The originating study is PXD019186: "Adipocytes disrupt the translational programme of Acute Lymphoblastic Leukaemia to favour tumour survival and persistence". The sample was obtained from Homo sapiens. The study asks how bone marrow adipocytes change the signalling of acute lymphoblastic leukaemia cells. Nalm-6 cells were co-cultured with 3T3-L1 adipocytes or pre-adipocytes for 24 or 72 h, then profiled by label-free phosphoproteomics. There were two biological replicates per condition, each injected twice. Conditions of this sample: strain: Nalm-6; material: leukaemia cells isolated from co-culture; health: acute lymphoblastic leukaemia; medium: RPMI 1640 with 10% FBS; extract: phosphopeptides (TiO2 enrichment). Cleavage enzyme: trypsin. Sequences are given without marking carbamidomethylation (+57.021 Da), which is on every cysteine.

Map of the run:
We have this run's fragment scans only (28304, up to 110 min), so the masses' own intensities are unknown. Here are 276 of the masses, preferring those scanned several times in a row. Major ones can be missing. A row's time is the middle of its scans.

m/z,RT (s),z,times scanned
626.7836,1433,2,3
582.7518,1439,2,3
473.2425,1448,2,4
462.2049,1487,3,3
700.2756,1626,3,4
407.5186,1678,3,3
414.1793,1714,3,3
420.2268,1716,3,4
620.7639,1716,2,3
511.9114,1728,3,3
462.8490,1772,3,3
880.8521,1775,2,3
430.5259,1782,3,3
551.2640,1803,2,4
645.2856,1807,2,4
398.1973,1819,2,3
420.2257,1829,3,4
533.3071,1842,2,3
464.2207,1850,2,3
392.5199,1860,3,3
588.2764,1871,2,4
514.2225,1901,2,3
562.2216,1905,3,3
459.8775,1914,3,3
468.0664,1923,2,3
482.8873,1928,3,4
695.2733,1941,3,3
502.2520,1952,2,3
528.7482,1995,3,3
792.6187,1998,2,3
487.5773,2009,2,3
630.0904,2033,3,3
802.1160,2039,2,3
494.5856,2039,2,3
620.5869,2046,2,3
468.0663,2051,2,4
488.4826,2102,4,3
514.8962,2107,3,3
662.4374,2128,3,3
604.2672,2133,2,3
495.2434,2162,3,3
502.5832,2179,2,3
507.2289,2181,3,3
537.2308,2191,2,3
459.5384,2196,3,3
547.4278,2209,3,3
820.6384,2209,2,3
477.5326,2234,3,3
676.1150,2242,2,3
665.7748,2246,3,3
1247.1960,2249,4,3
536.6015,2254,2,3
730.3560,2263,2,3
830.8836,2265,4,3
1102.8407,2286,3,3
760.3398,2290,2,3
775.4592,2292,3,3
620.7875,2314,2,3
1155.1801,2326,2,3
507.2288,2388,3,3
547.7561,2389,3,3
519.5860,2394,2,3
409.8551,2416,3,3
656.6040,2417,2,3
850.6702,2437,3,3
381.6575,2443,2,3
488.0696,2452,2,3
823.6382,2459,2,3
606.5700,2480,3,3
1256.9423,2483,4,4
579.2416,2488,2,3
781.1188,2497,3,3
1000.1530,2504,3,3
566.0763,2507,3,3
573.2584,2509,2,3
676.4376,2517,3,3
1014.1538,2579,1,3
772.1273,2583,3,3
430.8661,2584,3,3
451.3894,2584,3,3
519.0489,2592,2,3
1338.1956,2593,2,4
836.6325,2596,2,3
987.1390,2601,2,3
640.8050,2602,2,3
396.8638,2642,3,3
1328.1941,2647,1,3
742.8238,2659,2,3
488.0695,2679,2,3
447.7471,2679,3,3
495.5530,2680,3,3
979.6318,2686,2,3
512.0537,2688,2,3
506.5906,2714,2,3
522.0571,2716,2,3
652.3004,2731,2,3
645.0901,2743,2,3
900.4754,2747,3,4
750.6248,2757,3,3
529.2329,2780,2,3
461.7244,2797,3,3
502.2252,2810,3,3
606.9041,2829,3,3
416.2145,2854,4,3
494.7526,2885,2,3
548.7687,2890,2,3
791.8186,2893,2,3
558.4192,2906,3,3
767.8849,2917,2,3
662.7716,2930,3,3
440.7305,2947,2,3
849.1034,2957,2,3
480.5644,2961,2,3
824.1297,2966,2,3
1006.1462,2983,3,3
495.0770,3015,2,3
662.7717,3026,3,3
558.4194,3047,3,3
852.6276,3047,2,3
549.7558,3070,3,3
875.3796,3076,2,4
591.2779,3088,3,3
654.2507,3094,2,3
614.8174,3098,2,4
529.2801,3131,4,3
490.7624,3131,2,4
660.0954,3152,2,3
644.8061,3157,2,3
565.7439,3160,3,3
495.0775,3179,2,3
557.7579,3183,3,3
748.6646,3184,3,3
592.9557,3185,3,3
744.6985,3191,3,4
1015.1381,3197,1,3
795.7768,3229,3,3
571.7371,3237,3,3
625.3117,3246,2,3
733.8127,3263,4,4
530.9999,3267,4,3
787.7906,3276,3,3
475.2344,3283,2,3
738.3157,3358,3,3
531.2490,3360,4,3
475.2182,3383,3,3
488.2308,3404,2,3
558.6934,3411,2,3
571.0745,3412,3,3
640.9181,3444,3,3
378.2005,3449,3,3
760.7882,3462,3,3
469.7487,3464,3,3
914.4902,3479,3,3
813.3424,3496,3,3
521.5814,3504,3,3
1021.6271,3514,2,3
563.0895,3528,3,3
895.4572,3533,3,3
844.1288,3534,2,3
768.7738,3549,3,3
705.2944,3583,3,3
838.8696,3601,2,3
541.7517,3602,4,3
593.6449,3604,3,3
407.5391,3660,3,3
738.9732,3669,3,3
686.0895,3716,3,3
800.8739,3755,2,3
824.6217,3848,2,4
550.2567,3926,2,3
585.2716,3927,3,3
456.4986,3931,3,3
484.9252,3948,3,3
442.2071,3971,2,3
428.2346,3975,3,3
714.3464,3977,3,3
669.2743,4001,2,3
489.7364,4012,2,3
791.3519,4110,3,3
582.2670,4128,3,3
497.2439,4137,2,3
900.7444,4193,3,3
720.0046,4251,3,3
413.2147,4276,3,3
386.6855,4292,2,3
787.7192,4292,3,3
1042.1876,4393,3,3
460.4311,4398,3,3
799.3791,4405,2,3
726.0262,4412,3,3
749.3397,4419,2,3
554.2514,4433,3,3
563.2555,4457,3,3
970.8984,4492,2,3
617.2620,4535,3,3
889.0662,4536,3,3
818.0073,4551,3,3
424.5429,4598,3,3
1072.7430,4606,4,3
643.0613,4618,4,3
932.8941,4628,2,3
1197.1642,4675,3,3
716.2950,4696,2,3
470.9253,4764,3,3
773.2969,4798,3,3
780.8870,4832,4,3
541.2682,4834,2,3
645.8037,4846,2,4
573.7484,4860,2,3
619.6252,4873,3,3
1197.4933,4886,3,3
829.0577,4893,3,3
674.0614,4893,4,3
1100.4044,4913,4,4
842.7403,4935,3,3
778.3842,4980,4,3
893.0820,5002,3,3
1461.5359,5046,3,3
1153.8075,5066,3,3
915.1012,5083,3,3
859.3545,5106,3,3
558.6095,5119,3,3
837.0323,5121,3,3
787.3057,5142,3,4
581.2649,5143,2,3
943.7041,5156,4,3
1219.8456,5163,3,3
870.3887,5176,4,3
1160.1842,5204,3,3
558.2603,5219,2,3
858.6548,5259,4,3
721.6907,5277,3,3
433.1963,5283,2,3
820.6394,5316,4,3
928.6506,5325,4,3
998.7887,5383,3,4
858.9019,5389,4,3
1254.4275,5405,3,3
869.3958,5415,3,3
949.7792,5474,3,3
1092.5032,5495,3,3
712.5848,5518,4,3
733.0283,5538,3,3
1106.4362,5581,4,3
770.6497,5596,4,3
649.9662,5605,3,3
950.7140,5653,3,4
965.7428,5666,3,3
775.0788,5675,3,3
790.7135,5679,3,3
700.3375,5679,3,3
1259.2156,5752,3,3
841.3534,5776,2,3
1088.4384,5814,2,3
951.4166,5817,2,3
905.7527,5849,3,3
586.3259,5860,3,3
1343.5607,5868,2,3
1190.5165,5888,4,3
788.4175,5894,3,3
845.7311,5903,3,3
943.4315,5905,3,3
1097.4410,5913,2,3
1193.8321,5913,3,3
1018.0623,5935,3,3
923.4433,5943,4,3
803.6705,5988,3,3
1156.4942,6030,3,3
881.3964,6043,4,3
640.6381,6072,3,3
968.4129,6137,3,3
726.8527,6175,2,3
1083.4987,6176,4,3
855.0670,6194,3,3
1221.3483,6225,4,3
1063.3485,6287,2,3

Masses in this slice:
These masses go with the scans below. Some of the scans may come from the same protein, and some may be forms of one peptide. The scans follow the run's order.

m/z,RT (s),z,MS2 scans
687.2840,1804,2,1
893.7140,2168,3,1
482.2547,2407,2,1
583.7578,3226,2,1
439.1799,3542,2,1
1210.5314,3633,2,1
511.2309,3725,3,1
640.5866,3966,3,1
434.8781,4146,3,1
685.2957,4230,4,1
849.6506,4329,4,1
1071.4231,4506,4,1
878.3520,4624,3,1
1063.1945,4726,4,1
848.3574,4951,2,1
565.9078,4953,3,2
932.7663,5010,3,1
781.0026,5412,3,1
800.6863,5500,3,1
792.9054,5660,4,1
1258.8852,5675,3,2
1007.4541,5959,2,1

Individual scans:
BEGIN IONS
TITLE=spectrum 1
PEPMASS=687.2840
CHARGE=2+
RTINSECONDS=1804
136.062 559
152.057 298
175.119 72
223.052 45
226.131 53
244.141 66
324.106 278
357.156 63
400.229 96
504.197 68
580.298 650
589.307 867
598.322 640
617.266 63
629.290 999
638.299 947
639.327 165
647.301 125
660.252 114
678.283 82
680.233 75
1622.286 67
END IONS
Proposed peptide: RS(ph)PTSS(ph)PTPQR (65%); else RS(ph)PT(ph)SSPTPQR (10%); else RS(ph)PTS(ph)SPTPQR (5%)
The peaks do not settle the modification site.
Protein: Dynamin-1 (DNM1, Q05193)
Marked peaks for the leading candidate:
175.119 y1
400.229 y3
598.322 y5
324.106 b2
226.131 b2-H3PO4
504.197 b4-H2O
638.299 precursor-H3PO4++
678.283 precursor-H2O++

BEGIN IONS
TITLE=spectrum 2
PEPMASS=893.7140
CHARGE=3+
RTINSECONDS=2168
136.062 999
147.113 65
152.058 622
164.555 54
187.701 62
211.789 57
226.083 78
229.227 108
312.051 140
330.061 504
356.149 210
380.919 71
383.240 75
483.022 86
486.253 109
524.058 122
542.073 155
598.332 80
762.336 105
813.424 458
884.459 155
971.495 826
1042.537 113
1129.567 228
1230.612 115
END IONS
Proposed peptide: ASNTS(ph)T(ph)PTKGNTETSASASQTNHVK (20%); else AS(ph)NTST(ph)PTKGNTETSASASQTNHVK (15%); else ASNT(ph)ST(ph)PTKGNTETSASASQTNHVK (10%); else AS(ph)NTS(ph)TPTKGNTETSASASQTNHVK (5%)
The peaks do not settle the modification site.
Protein: Cyclin-dependent kinase 13 (CDK13, Q14004), if the peptide is right
Marked peaks for the leading candidate:
147.113 y1
383.240 y3
598.332 y5
813.424 y7
884.459 y8
971.495 y9
486.253 y9++
1042.537 y10
1129.567 y11
1230.612 y12

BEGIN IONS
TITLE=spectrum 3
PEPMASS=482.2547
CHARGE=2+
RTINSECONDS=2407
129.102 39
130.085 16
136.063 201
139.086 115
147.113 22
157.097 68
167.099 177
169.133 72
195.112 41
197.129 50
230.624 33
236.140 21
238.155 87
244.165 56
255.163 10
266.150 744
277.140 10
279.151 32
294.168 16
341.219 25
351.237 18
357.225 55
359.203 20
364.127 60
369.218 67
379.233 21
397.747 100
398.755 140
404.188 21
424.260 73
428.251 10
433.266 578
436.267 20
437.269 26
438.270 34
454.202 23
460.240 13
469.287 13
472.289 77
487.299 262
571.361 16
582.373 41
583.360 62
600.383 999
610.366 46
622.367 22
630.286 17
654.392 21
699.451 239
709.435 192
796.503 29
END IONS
Proposed peptide: S(ph)PVKTVPR (95%)
Protein: Protein TASOR 2 (TASOR2, Q5VWN6)
Marked peaks:
472.289 y4
600.383 y5
699.451 y6
796.503 y7
398.755 y7++
364.127 b3
582.373 y5-H2O
583.360 y5-NH3
266.150 b3-H3PO4
433.266 precursor-H3PO4++
169.133 int PV-CO
197.129 int PV

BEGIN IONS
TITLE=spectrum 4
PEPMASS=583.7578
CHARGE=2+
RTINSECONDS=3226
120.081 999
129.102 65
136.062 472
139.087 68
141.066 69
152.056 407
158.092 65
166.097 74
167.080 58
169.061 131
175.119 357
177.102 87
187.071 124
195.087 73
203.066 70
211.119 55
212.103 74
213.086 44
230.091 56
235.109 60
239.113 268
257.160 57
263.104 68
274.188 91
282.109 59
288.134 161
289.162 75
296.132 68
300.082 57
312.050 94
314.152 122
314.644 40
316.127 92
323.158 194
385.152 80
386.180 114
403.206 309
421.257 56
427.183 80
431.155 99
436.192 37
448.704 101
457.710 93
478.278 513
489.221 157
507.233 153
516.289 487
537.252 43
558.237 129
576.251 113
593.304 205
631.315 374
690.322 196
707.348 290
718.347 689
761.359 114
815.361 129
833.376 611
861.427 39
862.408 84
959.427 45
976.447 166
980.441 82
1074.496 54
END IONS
Proposed peptide: EGFDSDINNR (99%)
Protein: Elongator complex protein 5 (ELP5, Q8TE02)
Marked peaks:
175.119 y1
289.162 y2
403.206 y3
516.289 y4
631.315 y5
718.347 y6
833.376 y7
980.441 y8
187.071 b2
158.092 y1-NH3
386.180 y3-NH3
815.361 y7-H2O
169.061 b2-H2O
316.127 b3-H2O
431.155 b4-H2O
203.066 int DS
235.109 int FD-CO
263.104 int FD
120.081 imm F

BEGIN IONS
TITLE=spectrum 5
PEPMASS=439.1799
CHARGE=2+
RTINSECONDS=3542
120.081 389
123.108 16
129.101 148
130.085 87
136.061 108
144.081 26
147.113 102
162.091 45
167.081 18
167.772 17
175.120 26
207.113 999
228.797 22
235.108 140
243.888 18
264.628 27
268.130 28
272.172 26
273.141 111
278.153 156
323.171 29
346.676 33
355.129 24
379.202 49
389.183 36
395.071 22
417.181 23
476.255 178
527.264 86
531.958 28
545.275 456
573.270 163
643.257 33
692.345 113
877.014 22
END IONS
Proposed peptide: SFS(ph)PTMK (99%)
Protein: Protein strawberry notch homolog 1 (SBNO1, A3KN83)
Marked peaks:
147.113 y1
278.153 y2
379.202 y3
476.255 y4
643.257 y5
235.108 b2
129.101 y1-H2O
130.085 y1-NH3
545.275 y5-H3PO4
273.141 y5-H3PO4++
692.345 y6-H3PO4
346.676 y6-H3PO4++
207.113 a2
120.081 imm F

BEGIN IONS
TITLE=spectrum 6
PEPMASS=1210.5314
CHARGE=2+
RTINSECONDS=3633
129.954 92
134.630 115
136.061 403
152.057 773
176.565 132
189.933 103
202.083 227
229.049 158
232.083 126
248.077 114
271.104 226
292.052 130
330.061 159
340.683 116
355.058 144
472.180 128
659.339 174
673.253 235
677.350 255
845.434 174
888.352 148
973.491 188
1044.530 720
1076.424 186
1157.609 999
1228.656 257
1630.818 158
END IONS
Proposed peptide: KSVSTSSPAGAAIASTSGASNNSSS(ph)N (45%); else KSVSTSSPAGAAIASTSGAS(ph)NNSSSN (10%); else KSVSTSSPAGAAIASTSGASNNS(ph)SSN (10%); else KSVSTSSPAGAAIASTS(ph)GASNNSSSN (10%)
The peaks do not settle the modification site.
Protein: Serine/threonine-protein kinase tousled-like 2 (TLK2, Q86UE8), if the peptide is right
Marked peaks for the leading candidate:
677.350 b7
845.434 b9
973.491 b11
1044.530 b12
1157.609 b13
1228.656 b14
202.083 y2-H3PO4
659.339 b7-H2O

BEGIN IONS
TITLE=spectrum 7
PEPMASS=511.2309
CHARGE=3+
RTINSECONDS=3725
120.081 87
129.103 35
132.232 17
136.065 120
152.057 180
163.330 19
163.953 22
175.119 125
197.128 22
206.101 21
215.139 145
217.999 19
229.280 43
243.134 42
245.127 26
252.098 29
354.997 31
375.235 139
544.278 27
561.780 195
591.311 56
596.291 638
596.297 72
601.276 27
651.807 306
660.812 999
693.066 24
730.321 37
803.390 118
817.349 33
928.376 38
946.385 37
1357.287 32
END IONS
Proposed peptide: LES(ph)YRPDTDLSR (99%)
Protein: Cyclin-Y (CCNY, Q8ND76)
Marked peaks:
175.119 y1
375.235 y3
591.311 y5
803.390 y7
561.780 y9++
243.134 b2
245.127 y2-NH3
596.291 y10-H3PO4++
660.812 y11-H3PO4++
215.139 a2

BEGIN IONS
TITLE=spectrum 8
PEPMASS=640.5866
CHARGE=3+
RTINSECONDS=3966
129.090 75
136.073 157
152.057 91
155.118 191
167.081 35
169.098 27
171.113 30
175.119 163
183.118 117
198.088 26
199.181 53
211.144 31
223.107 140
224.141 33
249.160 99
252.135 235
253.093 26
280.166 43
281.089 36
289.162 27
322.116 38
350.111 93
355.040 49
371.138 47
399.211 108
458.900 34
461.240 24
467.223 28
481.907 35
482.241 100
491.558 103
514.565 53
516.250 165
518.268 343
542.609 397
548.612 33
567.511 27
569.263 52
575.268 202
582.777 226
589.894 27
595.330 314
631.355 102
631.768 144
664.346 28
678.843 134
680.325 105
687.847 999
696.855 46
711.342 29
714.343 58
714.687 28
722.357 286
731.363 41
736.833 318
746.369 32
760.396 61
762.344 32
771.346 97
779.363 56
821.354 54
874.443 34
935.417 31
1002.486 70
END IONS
Proposed peptide: S(ph)LS(ph)PLGGRDDS(ph)PVSHR (90%)
Protein: Cyclin-dependent kinase 13 (CDK13, Q14004)
Marked peaks:
175.119 y1
399.211 y3
595.330 y5
631.768 y11++
736.833 y13++
491.558 y13+++
281.089 b2
289.162 y5-H2O++
664.346 y6-H3PO4
582.777 y11-H3PO4++
687.847 y13-H3PO4++
771.346 y14-H3PO4++
350.111 b3-H3PO4
253.093 a2

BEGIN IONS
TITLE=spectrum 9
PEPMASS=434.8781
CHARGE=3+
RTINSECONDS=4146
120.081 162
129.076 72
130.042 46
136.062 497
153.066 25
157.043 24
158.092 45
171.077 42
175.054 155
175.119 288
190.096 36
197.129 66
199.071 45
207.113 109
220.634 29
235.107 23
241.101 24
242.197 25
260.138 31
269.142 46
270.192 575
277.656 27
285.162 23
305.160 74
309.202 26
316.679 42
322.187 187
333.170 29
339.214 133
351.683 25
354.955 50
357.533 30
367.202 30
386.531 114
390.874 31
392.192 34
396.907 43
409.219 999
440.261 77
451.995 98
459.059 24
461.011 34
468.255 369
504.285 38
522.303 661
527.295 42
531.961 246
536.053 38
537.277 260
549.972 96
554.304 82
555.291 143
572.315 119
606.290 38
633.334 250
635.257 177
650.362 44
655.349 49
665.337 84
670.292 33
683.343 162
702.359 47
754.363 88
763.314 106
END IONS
Proposed peptide: RLS(ph)ESQLSFR (99%)
Protein: RNA-binding protein 14 (RBM14, Q96PK6)
Marked peaks:
175.119 y1
322.187 y2
409.219 y3
522.303 y4
650.362 y5
270.192 b2
158.092 y1-NH3
305.160 y2-NH3
392.192 y3-NH3
633.334 y5-NH3
316.679 y5-H2O++
339.214 b3-H3PO4
468.255 b4-H3PO4
555.291 b5-H3PO4
635.257 b5-H2O
683.343 b6-H3PO4
763.314 b6-H2O
242.197 a2
207.113 int SF-CO
235.107 int SF
120.081 imm F

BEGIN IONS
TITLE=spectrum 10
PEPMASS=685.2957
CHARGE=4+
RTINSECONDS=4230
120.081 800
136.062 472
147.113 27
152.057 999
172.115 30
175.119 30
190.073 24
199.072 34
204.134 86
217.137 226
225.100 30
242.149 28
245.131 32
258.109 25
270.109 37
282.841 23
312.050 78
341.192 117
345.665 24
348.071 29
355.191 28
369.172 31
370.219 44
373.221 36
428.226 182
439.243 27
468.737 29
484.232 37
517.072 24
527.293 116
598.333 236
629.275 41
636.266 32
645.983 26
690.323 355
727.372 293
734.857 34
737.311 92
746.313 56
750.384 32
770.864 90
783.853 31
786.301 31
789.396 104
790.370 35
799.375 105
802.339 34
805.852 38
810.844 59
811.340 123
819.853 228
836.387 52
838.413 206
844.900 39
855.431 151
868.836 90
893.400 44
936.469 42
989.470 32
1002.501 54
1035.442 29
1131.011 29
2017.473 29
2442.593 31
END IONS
Proposed peptide: RVNS(ph)NGKES(ph)PGSSEFFQEAVSHGK (40%); else RVNSNGKES(ph)PGSS(ph)EFFQEAVSHGK (15%); else RVNSNGKES(ph)PGS(ph)SEFFQEAVSHGK (15%); else RVNS(ph)NGKESPGSS(ph)EFFQEAVSHGK (10%)
The peaks do not settle the modification site.
Protein: Mesoderm induction early response protein 1 (MIER1, Q8N108)
Marked peaks for the leading candidate:
147.113 y1
204.134 y2
341.192 y3
428.226 y4
527.293 y5
598.333 y6
727.372 y7
855.431 y8
1002.501 y9
370.219 b3
868.836 b15++
838.413 y8-NH3
1035.442 y19-H2O++
120.081 b2-NH3++
439.243 b4-H3PO4
746.313 b14-H3PO4++
786.301 b14-H2O++
819.853 b15-H3PO4++
225.100 int SH
258.109 int QE

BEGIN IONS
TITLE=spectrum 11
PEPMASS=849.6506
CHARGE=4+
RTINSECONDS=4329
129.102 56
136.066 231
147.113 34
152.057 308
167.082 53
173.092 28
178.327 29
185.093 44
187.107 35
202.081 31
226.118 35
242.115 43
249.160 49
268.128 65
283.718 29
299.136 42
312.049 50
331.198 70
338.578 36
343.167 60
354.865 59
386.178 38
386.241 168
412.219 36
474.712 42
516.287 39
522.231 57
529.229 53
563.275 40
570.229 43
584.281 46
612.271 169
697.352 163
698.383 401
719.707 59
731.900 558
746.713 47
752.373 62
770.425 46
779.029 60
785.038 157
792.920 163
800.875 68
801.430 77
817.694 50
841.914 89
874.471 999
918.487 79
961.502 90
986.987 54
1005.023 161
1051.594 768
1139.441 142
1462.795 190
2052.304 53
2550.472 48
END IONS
Proposed peptide: ATS(ph)PLCTSTASMVSSSPSTPSNIPQKPSQPAAK (75%)
Protein: CAP-Gly domain-containing linker protein 1 (CLIP1, P30622), if the peptide is right
Marked peaks:
147.113 y1
386.241 y4
698.383 y7
1051.594 y10
1462.795 y14
731.900 y14++
874.471 y17++
961.502 y19++
1005.023 y20++
173.092 b2
129.102 y1-H2O
242.115 b3-H3PO4
1139.441 b11-H2O
167.082 int SP-H2O
185.093 int SP
187.107 int VS
202.081 int SN
226.118 int PQ
299.136 int PSN
412.219 int PSNI

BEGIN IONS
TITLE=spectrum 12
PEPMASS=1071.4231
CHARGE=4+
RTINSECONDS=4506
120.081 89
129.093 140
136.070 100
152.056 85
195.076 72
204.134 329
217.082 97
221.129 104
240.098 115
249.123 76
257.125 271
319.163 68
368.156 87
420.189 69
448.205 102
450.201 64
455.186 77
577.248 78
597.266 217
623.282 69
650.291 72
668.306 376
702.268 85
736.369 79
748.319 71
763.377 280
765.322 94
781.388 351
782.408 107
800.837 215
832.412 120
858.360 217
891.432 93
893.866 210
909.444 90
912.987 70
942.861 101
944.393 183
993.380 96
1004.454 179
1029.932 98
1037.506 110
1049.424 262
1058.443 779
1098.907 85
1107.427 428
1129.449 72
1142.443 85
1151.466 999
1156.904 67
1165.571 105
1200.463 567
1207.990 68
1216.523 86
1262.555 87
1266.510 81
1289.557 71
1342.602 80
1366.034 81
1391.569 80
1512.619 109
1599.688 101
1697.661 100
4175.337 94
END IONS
Proposed peptide: FTGYQAIQQQSSSETEGEGGNTADAS(ph)S(ph)EEEGDRVEEDGK (85%); else FTGYQAIQQQSSSETEGEGGNT(ph)ADAS(ph)SEEEGDRVEEDGK (5%); else FTGYQAIQQQSSSETEGEGGNT(ph)ADASS(ph)EEEGDRVEEDGK (5%)
The peaks do not settle the modification site.
Protein: Hepatoma-derived growth factor-related protein 3 (HDGFL3, Q9Y3E1)
Marked peaks for the leading candidate:
204.134 y2
319.163 y3
448.205 y4
577.248 y5
832.412 y7
1004.454 y9
1262.555 y11
1391.569 y12
249.123 b2
597.266 b5
668.306 b6
781.388 b7
909.444 b8
1037.506 b9
1165.571 b10
942.861 y17-H3PO4++
993.380 y18-H3PO4++
1107.427 y21-H3PO4++
1200.463 y23-H3PO4++
650.291 b6-H2O
763.377 b7-H2O
891.432 b8-H2O
221.129 a2
217.082 int SE
257.125 int QQ
420.189 int GYQA
450.201 int TGYQ
120.081 imm F

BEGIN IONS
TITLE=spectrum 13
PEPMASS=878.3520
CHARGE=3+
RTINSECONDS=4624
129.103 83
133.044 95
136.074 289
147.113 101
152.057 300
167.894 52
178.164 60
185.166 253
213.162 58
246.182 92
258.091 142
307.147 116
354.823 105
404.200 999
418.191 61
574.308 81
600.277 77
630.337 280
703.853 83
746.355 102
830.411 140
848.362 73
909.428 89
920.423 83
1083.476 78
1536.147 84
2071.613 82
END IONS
Proposed peptide: VLCTRPS(ph)GNS(ph)AEEYYENVPCK (50%); else VLCTRPSGNS(ph)AEEY(ph)YENVPCK (15%); else VLCTRPS(ph)GNSAEEY(ph)YENVPCK (10%)
The peaks do not settle the modification site.
Protein: Germinal center-associated signaling and motility protein (GCSAM, Q8N6F7), if the peptide is right
Marked peaks for the leading candidate:
147.113 y1
307.147 y2
404.200 y3
746.355 y6
909.428 y7
213.162 b2
630.337 b5
129.103 y1-H2O
600.277 y5-NH3
185.166 a2
258.091 int PC
418.191 int CTR
133.044 imm C(cam)
136.074 imm Y

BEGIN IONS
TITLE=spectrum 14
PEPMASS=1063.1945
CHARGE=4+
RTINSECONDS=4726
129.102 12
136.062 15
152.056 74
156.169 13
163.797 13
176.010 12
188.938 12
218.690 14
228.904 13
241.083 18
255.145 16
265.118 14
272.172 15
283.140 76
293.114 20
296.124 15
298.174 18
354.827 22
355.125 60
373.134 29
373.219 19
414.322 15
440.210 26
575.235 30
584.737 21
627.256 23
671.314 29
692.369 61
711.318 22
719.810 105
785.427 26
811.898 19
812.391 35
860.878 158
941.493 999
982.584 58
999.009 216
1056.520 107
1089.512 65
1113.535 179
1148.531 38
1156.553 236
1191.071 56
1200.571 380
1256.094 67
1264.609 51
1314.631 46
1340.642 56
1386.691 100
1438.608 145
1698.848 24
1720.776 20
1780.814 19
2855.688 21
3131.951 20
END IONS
Proposed peptide: EENIKDS(ph)S(ph)GQEDETQSSNDDPSQSVASQDAQEIIRPR (45%); else EENIKDS(ph)SGQEDET(ph)QSSNDDPSQSVASQDAQEIIRPR (20%); else EENIKDSS(ph)GQEDET(ph)QSSNDDPSQSVASQDAQEIIRPR (20%)
The peaks do not settle the modification site.
Protein: Mesoderm induction early response protein 1 (MIER1, Q8N108)
Marked peaks for the leading candidate:
272.172 y2
982.584 y8
692.369 y12++
785.427 y14++
941.493 y17++
999.009 y18++
1056.520 y19++
1113.535 y20++
1200.571 y22++
1264.609 y23++
373.134 b3
255.145 y2-NH3
1148.531 y21-NH3++
1256.094 y23-NH3++
241.083 b2-H2O
355.125 b3-H2O
711.318 b6-H2O

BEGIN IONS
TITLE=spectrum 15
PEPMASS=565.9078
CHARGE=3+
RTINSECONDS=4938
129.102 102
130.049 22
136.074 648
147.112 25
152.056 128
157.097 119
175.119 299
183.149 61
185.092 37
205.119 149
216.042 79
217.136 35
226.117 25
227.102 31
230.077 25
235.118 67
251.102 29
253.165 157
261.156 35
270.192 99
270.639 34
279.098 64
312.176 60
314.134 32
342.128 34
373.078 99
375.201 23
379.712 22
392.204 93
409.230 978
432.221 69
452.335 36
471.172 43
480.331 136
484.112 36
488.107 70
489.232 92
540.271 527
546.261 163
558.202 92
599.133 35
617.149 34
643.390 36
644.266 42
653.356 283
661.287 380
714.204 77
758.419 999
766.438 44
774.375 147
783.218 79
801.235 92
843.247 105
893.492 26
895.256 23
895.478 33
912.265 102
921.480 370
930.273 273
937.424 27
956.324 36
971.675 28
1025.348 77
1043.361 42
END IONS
Proposed peptide: SPEDEY(ph)ELLMPHR (99%)
Protein: Germinal center-associated signaling and motility protein (GCSAM, Q8N6F7)
Marked peaks:
175.119 y1
312.176 y2
409.230 y3
205.119 y3++
540.271 y4
270.639 y4++
653.356 y5
766.438 y6
895.478 y7
185.092 b2
314.134 b3
558.202 b5
801.235 b6
930.273 b7
1043.361 b8
392.204 y3-NH3
783.218 b6-H2O
912.265 b7-H2O
1025.348 b8-H2O
157.097 a2
227.102 int PE
235.118 int PH
342.128 int PED
373.078 int EY(ph)
471.172 int PEDE
488.107 int DEY(ph)
617.149 int EDEY(ph)
714.204 int PEDEY(ph)
843.247 int PEDEY(ph)E
136.074 imm Y
216.042 imm Y(ph)
Apparently also in the isolation window: LRPIYDYLDNGNNK (3+, m/z 565.62): y1 147.112, y2 261.156, b2 270.192, y3 375.201, y4 432.221, b4 480.331, y5 546.261, b5 643.390, y6 661.287, b6 758.419, y7 774.375, b7 921.480

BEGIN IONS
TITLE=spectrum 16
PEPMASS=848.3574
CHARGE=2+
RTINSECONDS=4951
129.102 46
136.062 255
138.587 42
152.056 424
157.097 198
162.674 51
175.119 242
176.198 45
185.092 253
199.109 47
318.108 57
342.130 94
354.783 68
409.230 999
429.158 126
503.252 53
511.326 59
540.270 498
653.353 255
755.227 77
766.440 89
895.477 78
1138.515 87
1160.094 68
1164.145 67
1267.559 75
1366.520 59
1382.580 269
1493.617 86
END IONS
Same neutral mass as scan 15, at another charge and at about the same time. Shared peaks include scan 15's b2, y1, y3, y4, y5, y6 and y7.
Proposed peptide: SPEDEY(ph)ELLMPHR (99%)
Protein: Germinal center-associated signaling and motility protein (GCSAM, Q8N6F7)
Marked peaks:
175.119 y1
409.230 y3
540.270 y4
653.353 y5
766.440 y6
895.477 y7
1138.515 y8
1267.559 y9
1382.580 y10
185.092 b2
429.158 b4
1493.617 y11-H2O
1366.520 b11-H2O
157.097 a2
342.130 int PED

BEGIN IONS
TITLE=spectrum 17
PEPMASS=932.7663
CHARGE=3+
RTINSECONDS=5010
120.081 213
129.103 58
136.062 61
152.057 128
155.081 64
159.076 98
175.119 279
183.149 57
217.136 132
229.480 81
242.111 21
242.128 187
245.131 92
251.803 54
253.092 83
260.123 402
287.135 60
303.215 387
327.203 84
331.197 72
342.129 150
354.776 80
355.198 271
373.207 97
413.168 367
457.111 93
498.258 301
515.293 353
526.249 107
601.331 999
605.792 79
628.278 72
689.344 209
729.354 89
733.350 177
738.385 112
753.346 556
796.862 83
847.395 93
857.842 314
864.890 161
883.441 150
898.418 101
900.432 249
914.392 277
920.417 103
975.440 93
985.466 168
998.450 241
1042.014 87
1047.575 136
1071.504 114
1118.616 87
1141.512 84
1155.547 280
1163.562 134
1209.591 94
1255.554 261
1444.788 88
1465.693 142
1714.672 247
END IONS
Proposed peptide: TGTLQDLIQHGS(ph)PINNECHPSLER (99%)
Protein: Protein TASOR 2 (TASOR2, Q5VWN6)
Marked peaks:
175.119 y1
601.331 y5
738.385 y6
898.418 y7
1141.512 y9
1255.554 y10
628.278 y10++
1465.693 y12
733.350 y12++
159.076 b2
260.123 b3
373.207 b4
287.135 y2-NH3
864.890 y15-H3PO4++
985.466 y17-H3PO4++
1042.014 y18-H3PO4++
1163.562 y20-H3PO4++
242.111 b3-H2O
355.198 b4-H2O

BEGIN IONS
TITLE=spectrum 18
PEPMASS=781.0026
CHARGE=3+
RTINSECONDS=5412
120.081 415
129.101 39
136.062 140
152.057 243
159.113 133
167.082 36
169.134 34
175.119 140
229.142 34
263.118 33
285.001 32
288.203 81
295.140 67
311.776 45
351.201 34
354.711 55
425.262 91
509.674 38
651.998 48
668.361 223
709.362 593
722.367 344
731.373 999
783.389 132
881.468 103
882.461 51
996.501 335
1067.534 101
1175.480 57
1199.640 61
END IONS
Proposed peptide: SVS(ph)PQNSDSSGFADVNGWHLR via the M+1 peak (25%); else S(ph)VSPQNSDSSGFADVN(deam)GWHLR (20%); else S(ph)VSPQN(deam)SDSSGFADVNGWHLR (15%); else S(ph)VSPQNSDSSGFADVNGWHLR via the M+1 peak (10%)
Protein: DnaJ homolog subfamily C member 12 (DNAJC12, Q9UKB3), if the peptide is right
Marked peaks for the leading candidate:
175.119 y1
288.203 y2
425.262 y3
668.361 y5
881.468 y7
996.501 y8
1067.534 y9
159.113 a2
120.081 imm F

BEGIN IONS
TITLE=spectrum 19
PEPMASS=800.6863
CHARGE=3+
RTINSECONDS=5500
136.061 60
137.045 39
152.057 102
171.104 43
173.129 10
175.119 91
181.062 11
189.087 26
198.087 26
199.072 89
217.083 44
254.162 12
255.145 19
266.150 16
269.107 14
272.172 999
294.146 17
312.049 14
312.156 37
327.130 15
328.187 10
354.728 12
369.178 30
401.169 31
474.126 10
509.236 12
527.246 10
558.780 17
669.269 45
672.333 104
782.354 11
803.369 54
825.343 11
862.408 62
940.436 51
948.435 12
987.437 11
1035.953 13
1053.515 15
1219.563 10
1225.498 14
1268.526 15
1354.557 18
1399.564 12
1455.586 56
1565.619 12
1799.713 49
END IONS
Proposed peptide: ESLGGTETEY(ph)SLLHMPSTDPR (50%); else ESLGGT(ph)ETEYSLLHMPSTDPR (15%); else ESLGGTETEYS(ph)LLHMPSTDPR (15%); else ESLGGTET(ph)EYSLLHMPSTDPR (5%)
The peaks do not settle the modification site.
Protein: Germinal center-associated signaling and motility protein (GCSAM, Q8N6F7)
Marked peaks for the leading candidate:
175.119 y1
272.172 y2
672.333 y6
803.369 y7
940.436 y8
1053.515 y9
1035.953 y18++
217.083 b2
254.162 y2-H2O
255.145 y2-NH3
199.072 b2-H2O
312.156 b3-H2O
369.178 b4-H2O
527.246 b6-H2O
189.087 a2
269.107 int HM
401.169 int PSTD
474.126 int TEY(ph)

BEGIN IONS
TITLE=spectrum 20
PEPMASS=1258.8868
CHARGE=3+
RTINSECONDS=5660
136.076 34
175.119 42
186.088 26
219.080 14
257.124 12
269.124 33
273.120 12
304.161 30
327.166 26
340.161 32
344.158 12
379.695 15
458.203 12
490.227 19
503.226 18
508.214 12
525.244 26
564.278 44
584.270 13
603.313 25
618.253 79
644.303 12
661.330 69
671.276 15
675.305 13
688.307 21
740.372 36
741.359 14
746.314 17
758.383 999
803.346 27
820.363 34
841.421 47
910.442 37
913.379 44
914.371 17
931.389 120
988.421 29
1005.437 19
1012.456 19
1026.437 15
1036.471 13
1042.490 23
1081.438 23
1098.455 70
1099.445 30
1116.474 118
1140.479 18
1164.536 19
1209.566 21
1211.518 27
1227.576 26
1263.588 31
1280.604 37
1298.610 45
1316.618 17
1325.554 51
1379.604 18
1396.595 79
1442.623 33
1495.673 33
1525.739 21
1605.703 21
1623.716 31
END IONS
Proposed peptide: GQPGNAYDGAGQPSAAYLSMSQGAVANANST(ph)PPPYER (85%); else GQPGNAYDGAGQPSAAYLSMSQGAVANANS(ph)TPPPYER (15%)
The peaks do not settle the modification site.
Protein: RNA-binding protein 14 (RBM14, Q96PK6)
Marked peaks for the leading candidate:
175.119 y1
304.161 y2
564.278 y4
661.330 y5
758.383 y6
379.695 y6++
1026.437 y8
1140.479 y9
1211.518 y10
1325.554 y11
1396.595 y12
1495.673 y13
1623.716 y15
186.088 b2
340.161 b4
525.244 b6
688.307 b7
803.346 b8
931.389 b10
988.421 b11
1116.474 b12
1442.623 b16
1605.703 b17
644.303 y5-NH3
740.372 y6-H2O
741.359 y6-NH3
841.421 y7-H3PO4
1042.490 y9-H3PO4
1227.576 y11-H3PO4
1298.610 y12-H3PO4
1525.739 y15-H3PO4
508.214 b6-NH3
671.276 b7-NH3
913.379 b10-H2O
914.371 b10-NH3
1098.455 b12-H2O
1099.445 b12-NH3
219.080 int SM
257.124 int AGQ
269.124 int PGN
273.120 int SQG
327.166 int PSAA
344.158 int SQGA
490.227 int PSAAY
503.226 int PGNAY
584.270 int PPPYE
603.313 int PSAAYL
618.253 int PGNAYD
136.076 imm Y

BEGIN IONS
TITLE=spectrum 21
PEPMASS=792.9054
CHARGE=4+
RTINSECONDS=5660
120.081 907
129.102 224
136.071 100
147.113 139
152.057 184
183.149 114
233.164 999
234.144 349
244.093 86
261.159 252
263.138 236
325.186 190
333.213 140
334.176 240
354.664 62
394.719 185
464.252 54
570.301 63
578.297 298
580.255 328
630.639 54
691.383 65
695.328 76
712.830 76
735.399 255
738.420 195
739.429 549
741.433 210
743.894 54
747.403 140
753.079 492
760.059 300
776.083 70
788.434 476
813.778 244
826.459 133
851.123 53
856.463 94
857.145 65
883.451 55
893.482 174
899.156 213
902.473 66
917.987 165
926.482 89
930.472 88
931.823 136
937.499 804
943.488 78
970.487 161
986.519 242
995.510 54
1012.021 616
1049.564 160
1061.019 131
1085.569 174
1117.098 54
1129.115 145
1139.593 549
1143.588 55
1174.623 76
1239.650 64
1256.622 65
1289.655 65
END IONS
Proposed peptide: LFDQQLS(ph)PGLRPRPQVPGEANPINMVSK (90%)
Protein: Phosphatidylinositol 3,4,5-trisphosphate 5-phosphatase 1 (INPP5D, Q92835)
Marked peaks:
147.113 y1
234.144 y2
333.213 y3
464.252 y4
578.297 y5
691.383 y6
788.434 y7
394.719 y7++
902.473 y8
1256.622 y12
1129.115 y21++
753.079 y21+++
931.823 y25+++
261.159 b2
129.102 y1-H2O
986.519 y18-H2O++
1049.564 b19-H3PO4++
233.164 a2
325.186 int PQV
120.081 imm F

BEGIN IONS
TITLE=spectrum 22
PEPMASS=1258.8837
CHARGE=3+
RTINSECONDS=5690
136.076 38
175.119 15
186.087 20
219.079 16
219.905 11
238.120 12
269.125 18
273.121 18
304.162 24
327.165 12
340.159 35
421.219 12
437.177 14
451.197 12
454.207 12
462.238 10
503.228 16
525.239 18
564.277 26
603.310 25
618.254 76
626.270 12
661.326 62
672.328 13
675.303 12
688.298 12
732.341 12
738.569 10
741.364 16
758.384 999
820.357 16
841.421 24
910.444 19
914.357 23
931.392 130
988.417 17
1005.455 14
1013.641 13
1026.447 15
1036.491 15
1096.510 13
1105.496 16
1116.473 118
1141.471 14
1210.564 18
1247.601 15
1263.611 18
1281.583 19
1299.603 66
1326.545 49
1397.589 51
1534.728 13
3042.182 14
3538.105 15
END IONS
Same precursor as scan 20. Recurring here: that scan's b11, b12, y1, y2, y4, y5, y6 and y8.
Proposed peptide: GQPGNAYDGAGQPSAAYLSMSQGAVANANST(ph)PPPYER (70%); else GQPGNAYDGAGQPSAAYLSMSQGAVANANS(ph)TPPPYER (10%)
The peaks do not settle the modification site.
Protein: RNA-binding protein 14 (RBM14, Q96PK6), if the peptide is right
Marked peaks for the leading candidate:
175.119 y1
304.162 y2
564.277 y4
661.326 y5
758.384 y6
1026.447 y8
1281.583 y24++
186.087 b2
340.159 b4
454.207 b5
525.239 b6
688.298 b7
931.392 b10
988.417 b11
1116.473 b12
741.364 y6-NH3
841.421 y7-H3PO4
421.219 y7-H3PO4++
1036.491 y20-H3PO4++
437.177 b5-NH3
914.357 b10-NH3
219.079 int SM
269.125 int PGN
273.121 int SQG
327.165 int PSAA
503.228 int PGNAY
603.310 int PSAAYL
618.254 int PGNAYD
136.076 imm Y

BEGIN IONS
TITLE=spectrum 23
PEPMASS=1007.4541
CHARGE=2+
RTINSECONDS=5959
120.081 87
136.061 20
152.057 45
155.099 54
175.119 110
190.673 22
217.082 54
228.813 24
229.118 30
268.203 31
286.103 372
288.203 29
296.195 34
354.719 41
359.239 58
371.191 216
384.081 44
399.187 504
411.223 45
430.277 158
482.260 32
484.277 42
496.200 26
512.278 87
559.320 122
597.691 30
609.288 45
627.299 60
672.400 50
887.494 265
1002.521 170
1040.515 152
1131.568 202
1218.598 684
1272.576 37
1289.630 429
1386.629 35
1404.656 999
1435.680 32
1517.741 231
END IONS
Proposed peptide: SES(ph)LIDASEDSQLEAAIR (95%)
Protein: UBX domain-containing protein 7 (UBXN7, O94888)
Marked peaks:
175.119 y1
288.203 y2
359.239 y3
430.277 y4
559.320 y5
672.400 y6
887.494 y8
1002.521 y9
1131.568 y10
1218.598 y11
1289.630 y12
1404.656 y13
1517.741 y14
217.082 b2
384.081 b3
286.103 b3-H3PO4
399.187 b4-H3PO4
627.299 b6-H3PO4
229.118 int ID
371.191 int QLE

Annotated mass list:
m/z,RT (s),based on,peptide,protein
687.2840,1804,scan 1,RS(ph)PTSS(ph)PTPQR (site uncertain),DNM1
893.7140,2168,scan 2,ASNTS(ph)T(ph)PTKGNTETSASASQTNHVK (only a guess),"CDK13, if the peptide is right"
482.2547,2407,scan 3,S(ph)PVKTVPR,TASOR2
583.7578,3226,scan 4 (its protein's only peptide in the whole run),EGFDSDINNR,ELP5 (rests on one peptide)
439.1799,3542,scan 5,SFS(ph)PTMK,SBNO1
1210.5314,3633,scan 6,KSVSTSSPAGAAIASTSGASNNSSS(ph)N (only a guess),"TLK2, if the peptide is right"
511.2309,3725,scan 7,LES(ph)YRPDTDLSR,CCNY
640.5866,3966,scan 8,S(ph)LS(ph)PLGGRDDS(ph)PVSHR,CDK13
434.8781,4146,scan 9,RLS(ph)ESQLSFR,RBM14
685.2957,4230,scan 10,RVNS(ph)NGKES(ph)PGSSEFFQEAVSHGK (site uncertain),MIER1
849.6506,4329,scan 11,ATS(ph)PLCTSTASMVSSSPSTPSNIPQKPSQPAAK (uncertain),"CLIP1, if the peptide is right"
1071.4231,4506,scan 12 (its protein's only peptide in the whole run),FTGYQAIQQQSSSETEGEGGNTADAS(ph)S(ph)EEEGDRVEEDGK (site uncertain),HDGFL3 (rests on one peptide)
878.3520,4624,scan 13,VLCTRPS(ph)GNS(ph)AEEYYENVPCK (only a guess),"GCSAM, if the peptide is right"
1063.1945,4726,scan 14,EENIKDS(ph)S(ph)GQEDETQSSNDDPSQSVASQDAQEIIRPR (site uncertain),MIER1
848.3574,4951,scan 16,SPEDEY(ph)ELLMPHR,GCSAM
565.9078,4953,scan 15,SPEDEY(ph)ELLMPHR,GCSAM
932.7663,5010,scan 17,TGTLQDLIQHGS(ph)PINNECHPSLER,TASOR2
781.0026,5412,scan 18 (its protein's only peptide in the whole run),SVS(ph)PQNSDSSGFADVNGWHLR via the M+1 peak (only a guess),"DNAJC12, if the peptide is right (rests on one peptide)"
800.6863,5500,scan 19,ESLGGTETEY(ph)SLLHMPSTDPR (site uncertain),GCSAM
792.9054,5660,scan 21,LFDQQLS(ph)PGLRPRPQVPGEANPINMVSK,INPP5D
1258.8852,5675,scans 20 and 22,GQPGNAYDGAGQPSAAYLSMSQGAVANANST(ph)PPPYER (site uncertain),RBM14
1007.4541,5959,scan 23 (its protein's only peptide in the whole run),SES(ph)LIDASEDSQLEAAIR,UBXN7 (rests on one peptide)

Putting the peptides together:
- Scans 3 and 17: 2 peptides of Protein TASOR 2 (TASOR2, Q5VWN6). These scans cover residues 444-451 and 1014-1037 of its 2430 residues.
- Scans 9 and 20: 2 peptides of RNA-binding protein 14 (RBM14, Q96PK6). These scans cover residues 542-578 and 616-625 of its 669 residues. Scan 22 may belong here too.
- Scans 10 and 14: 2 peptides of Mesoderm induction early response protein 1 (MIER1, Q8N108). These scans cover residues 115-151 and 480-503 of its 512 residues.
- Scans 15, 16 and 19: 2 peptides of Germinal center-associated signaling and motility protein (GCSAM, Q8N6F7). These scans cover residues 119-139 and 143-155 of its 178 residues. Scan 13 may belong here too.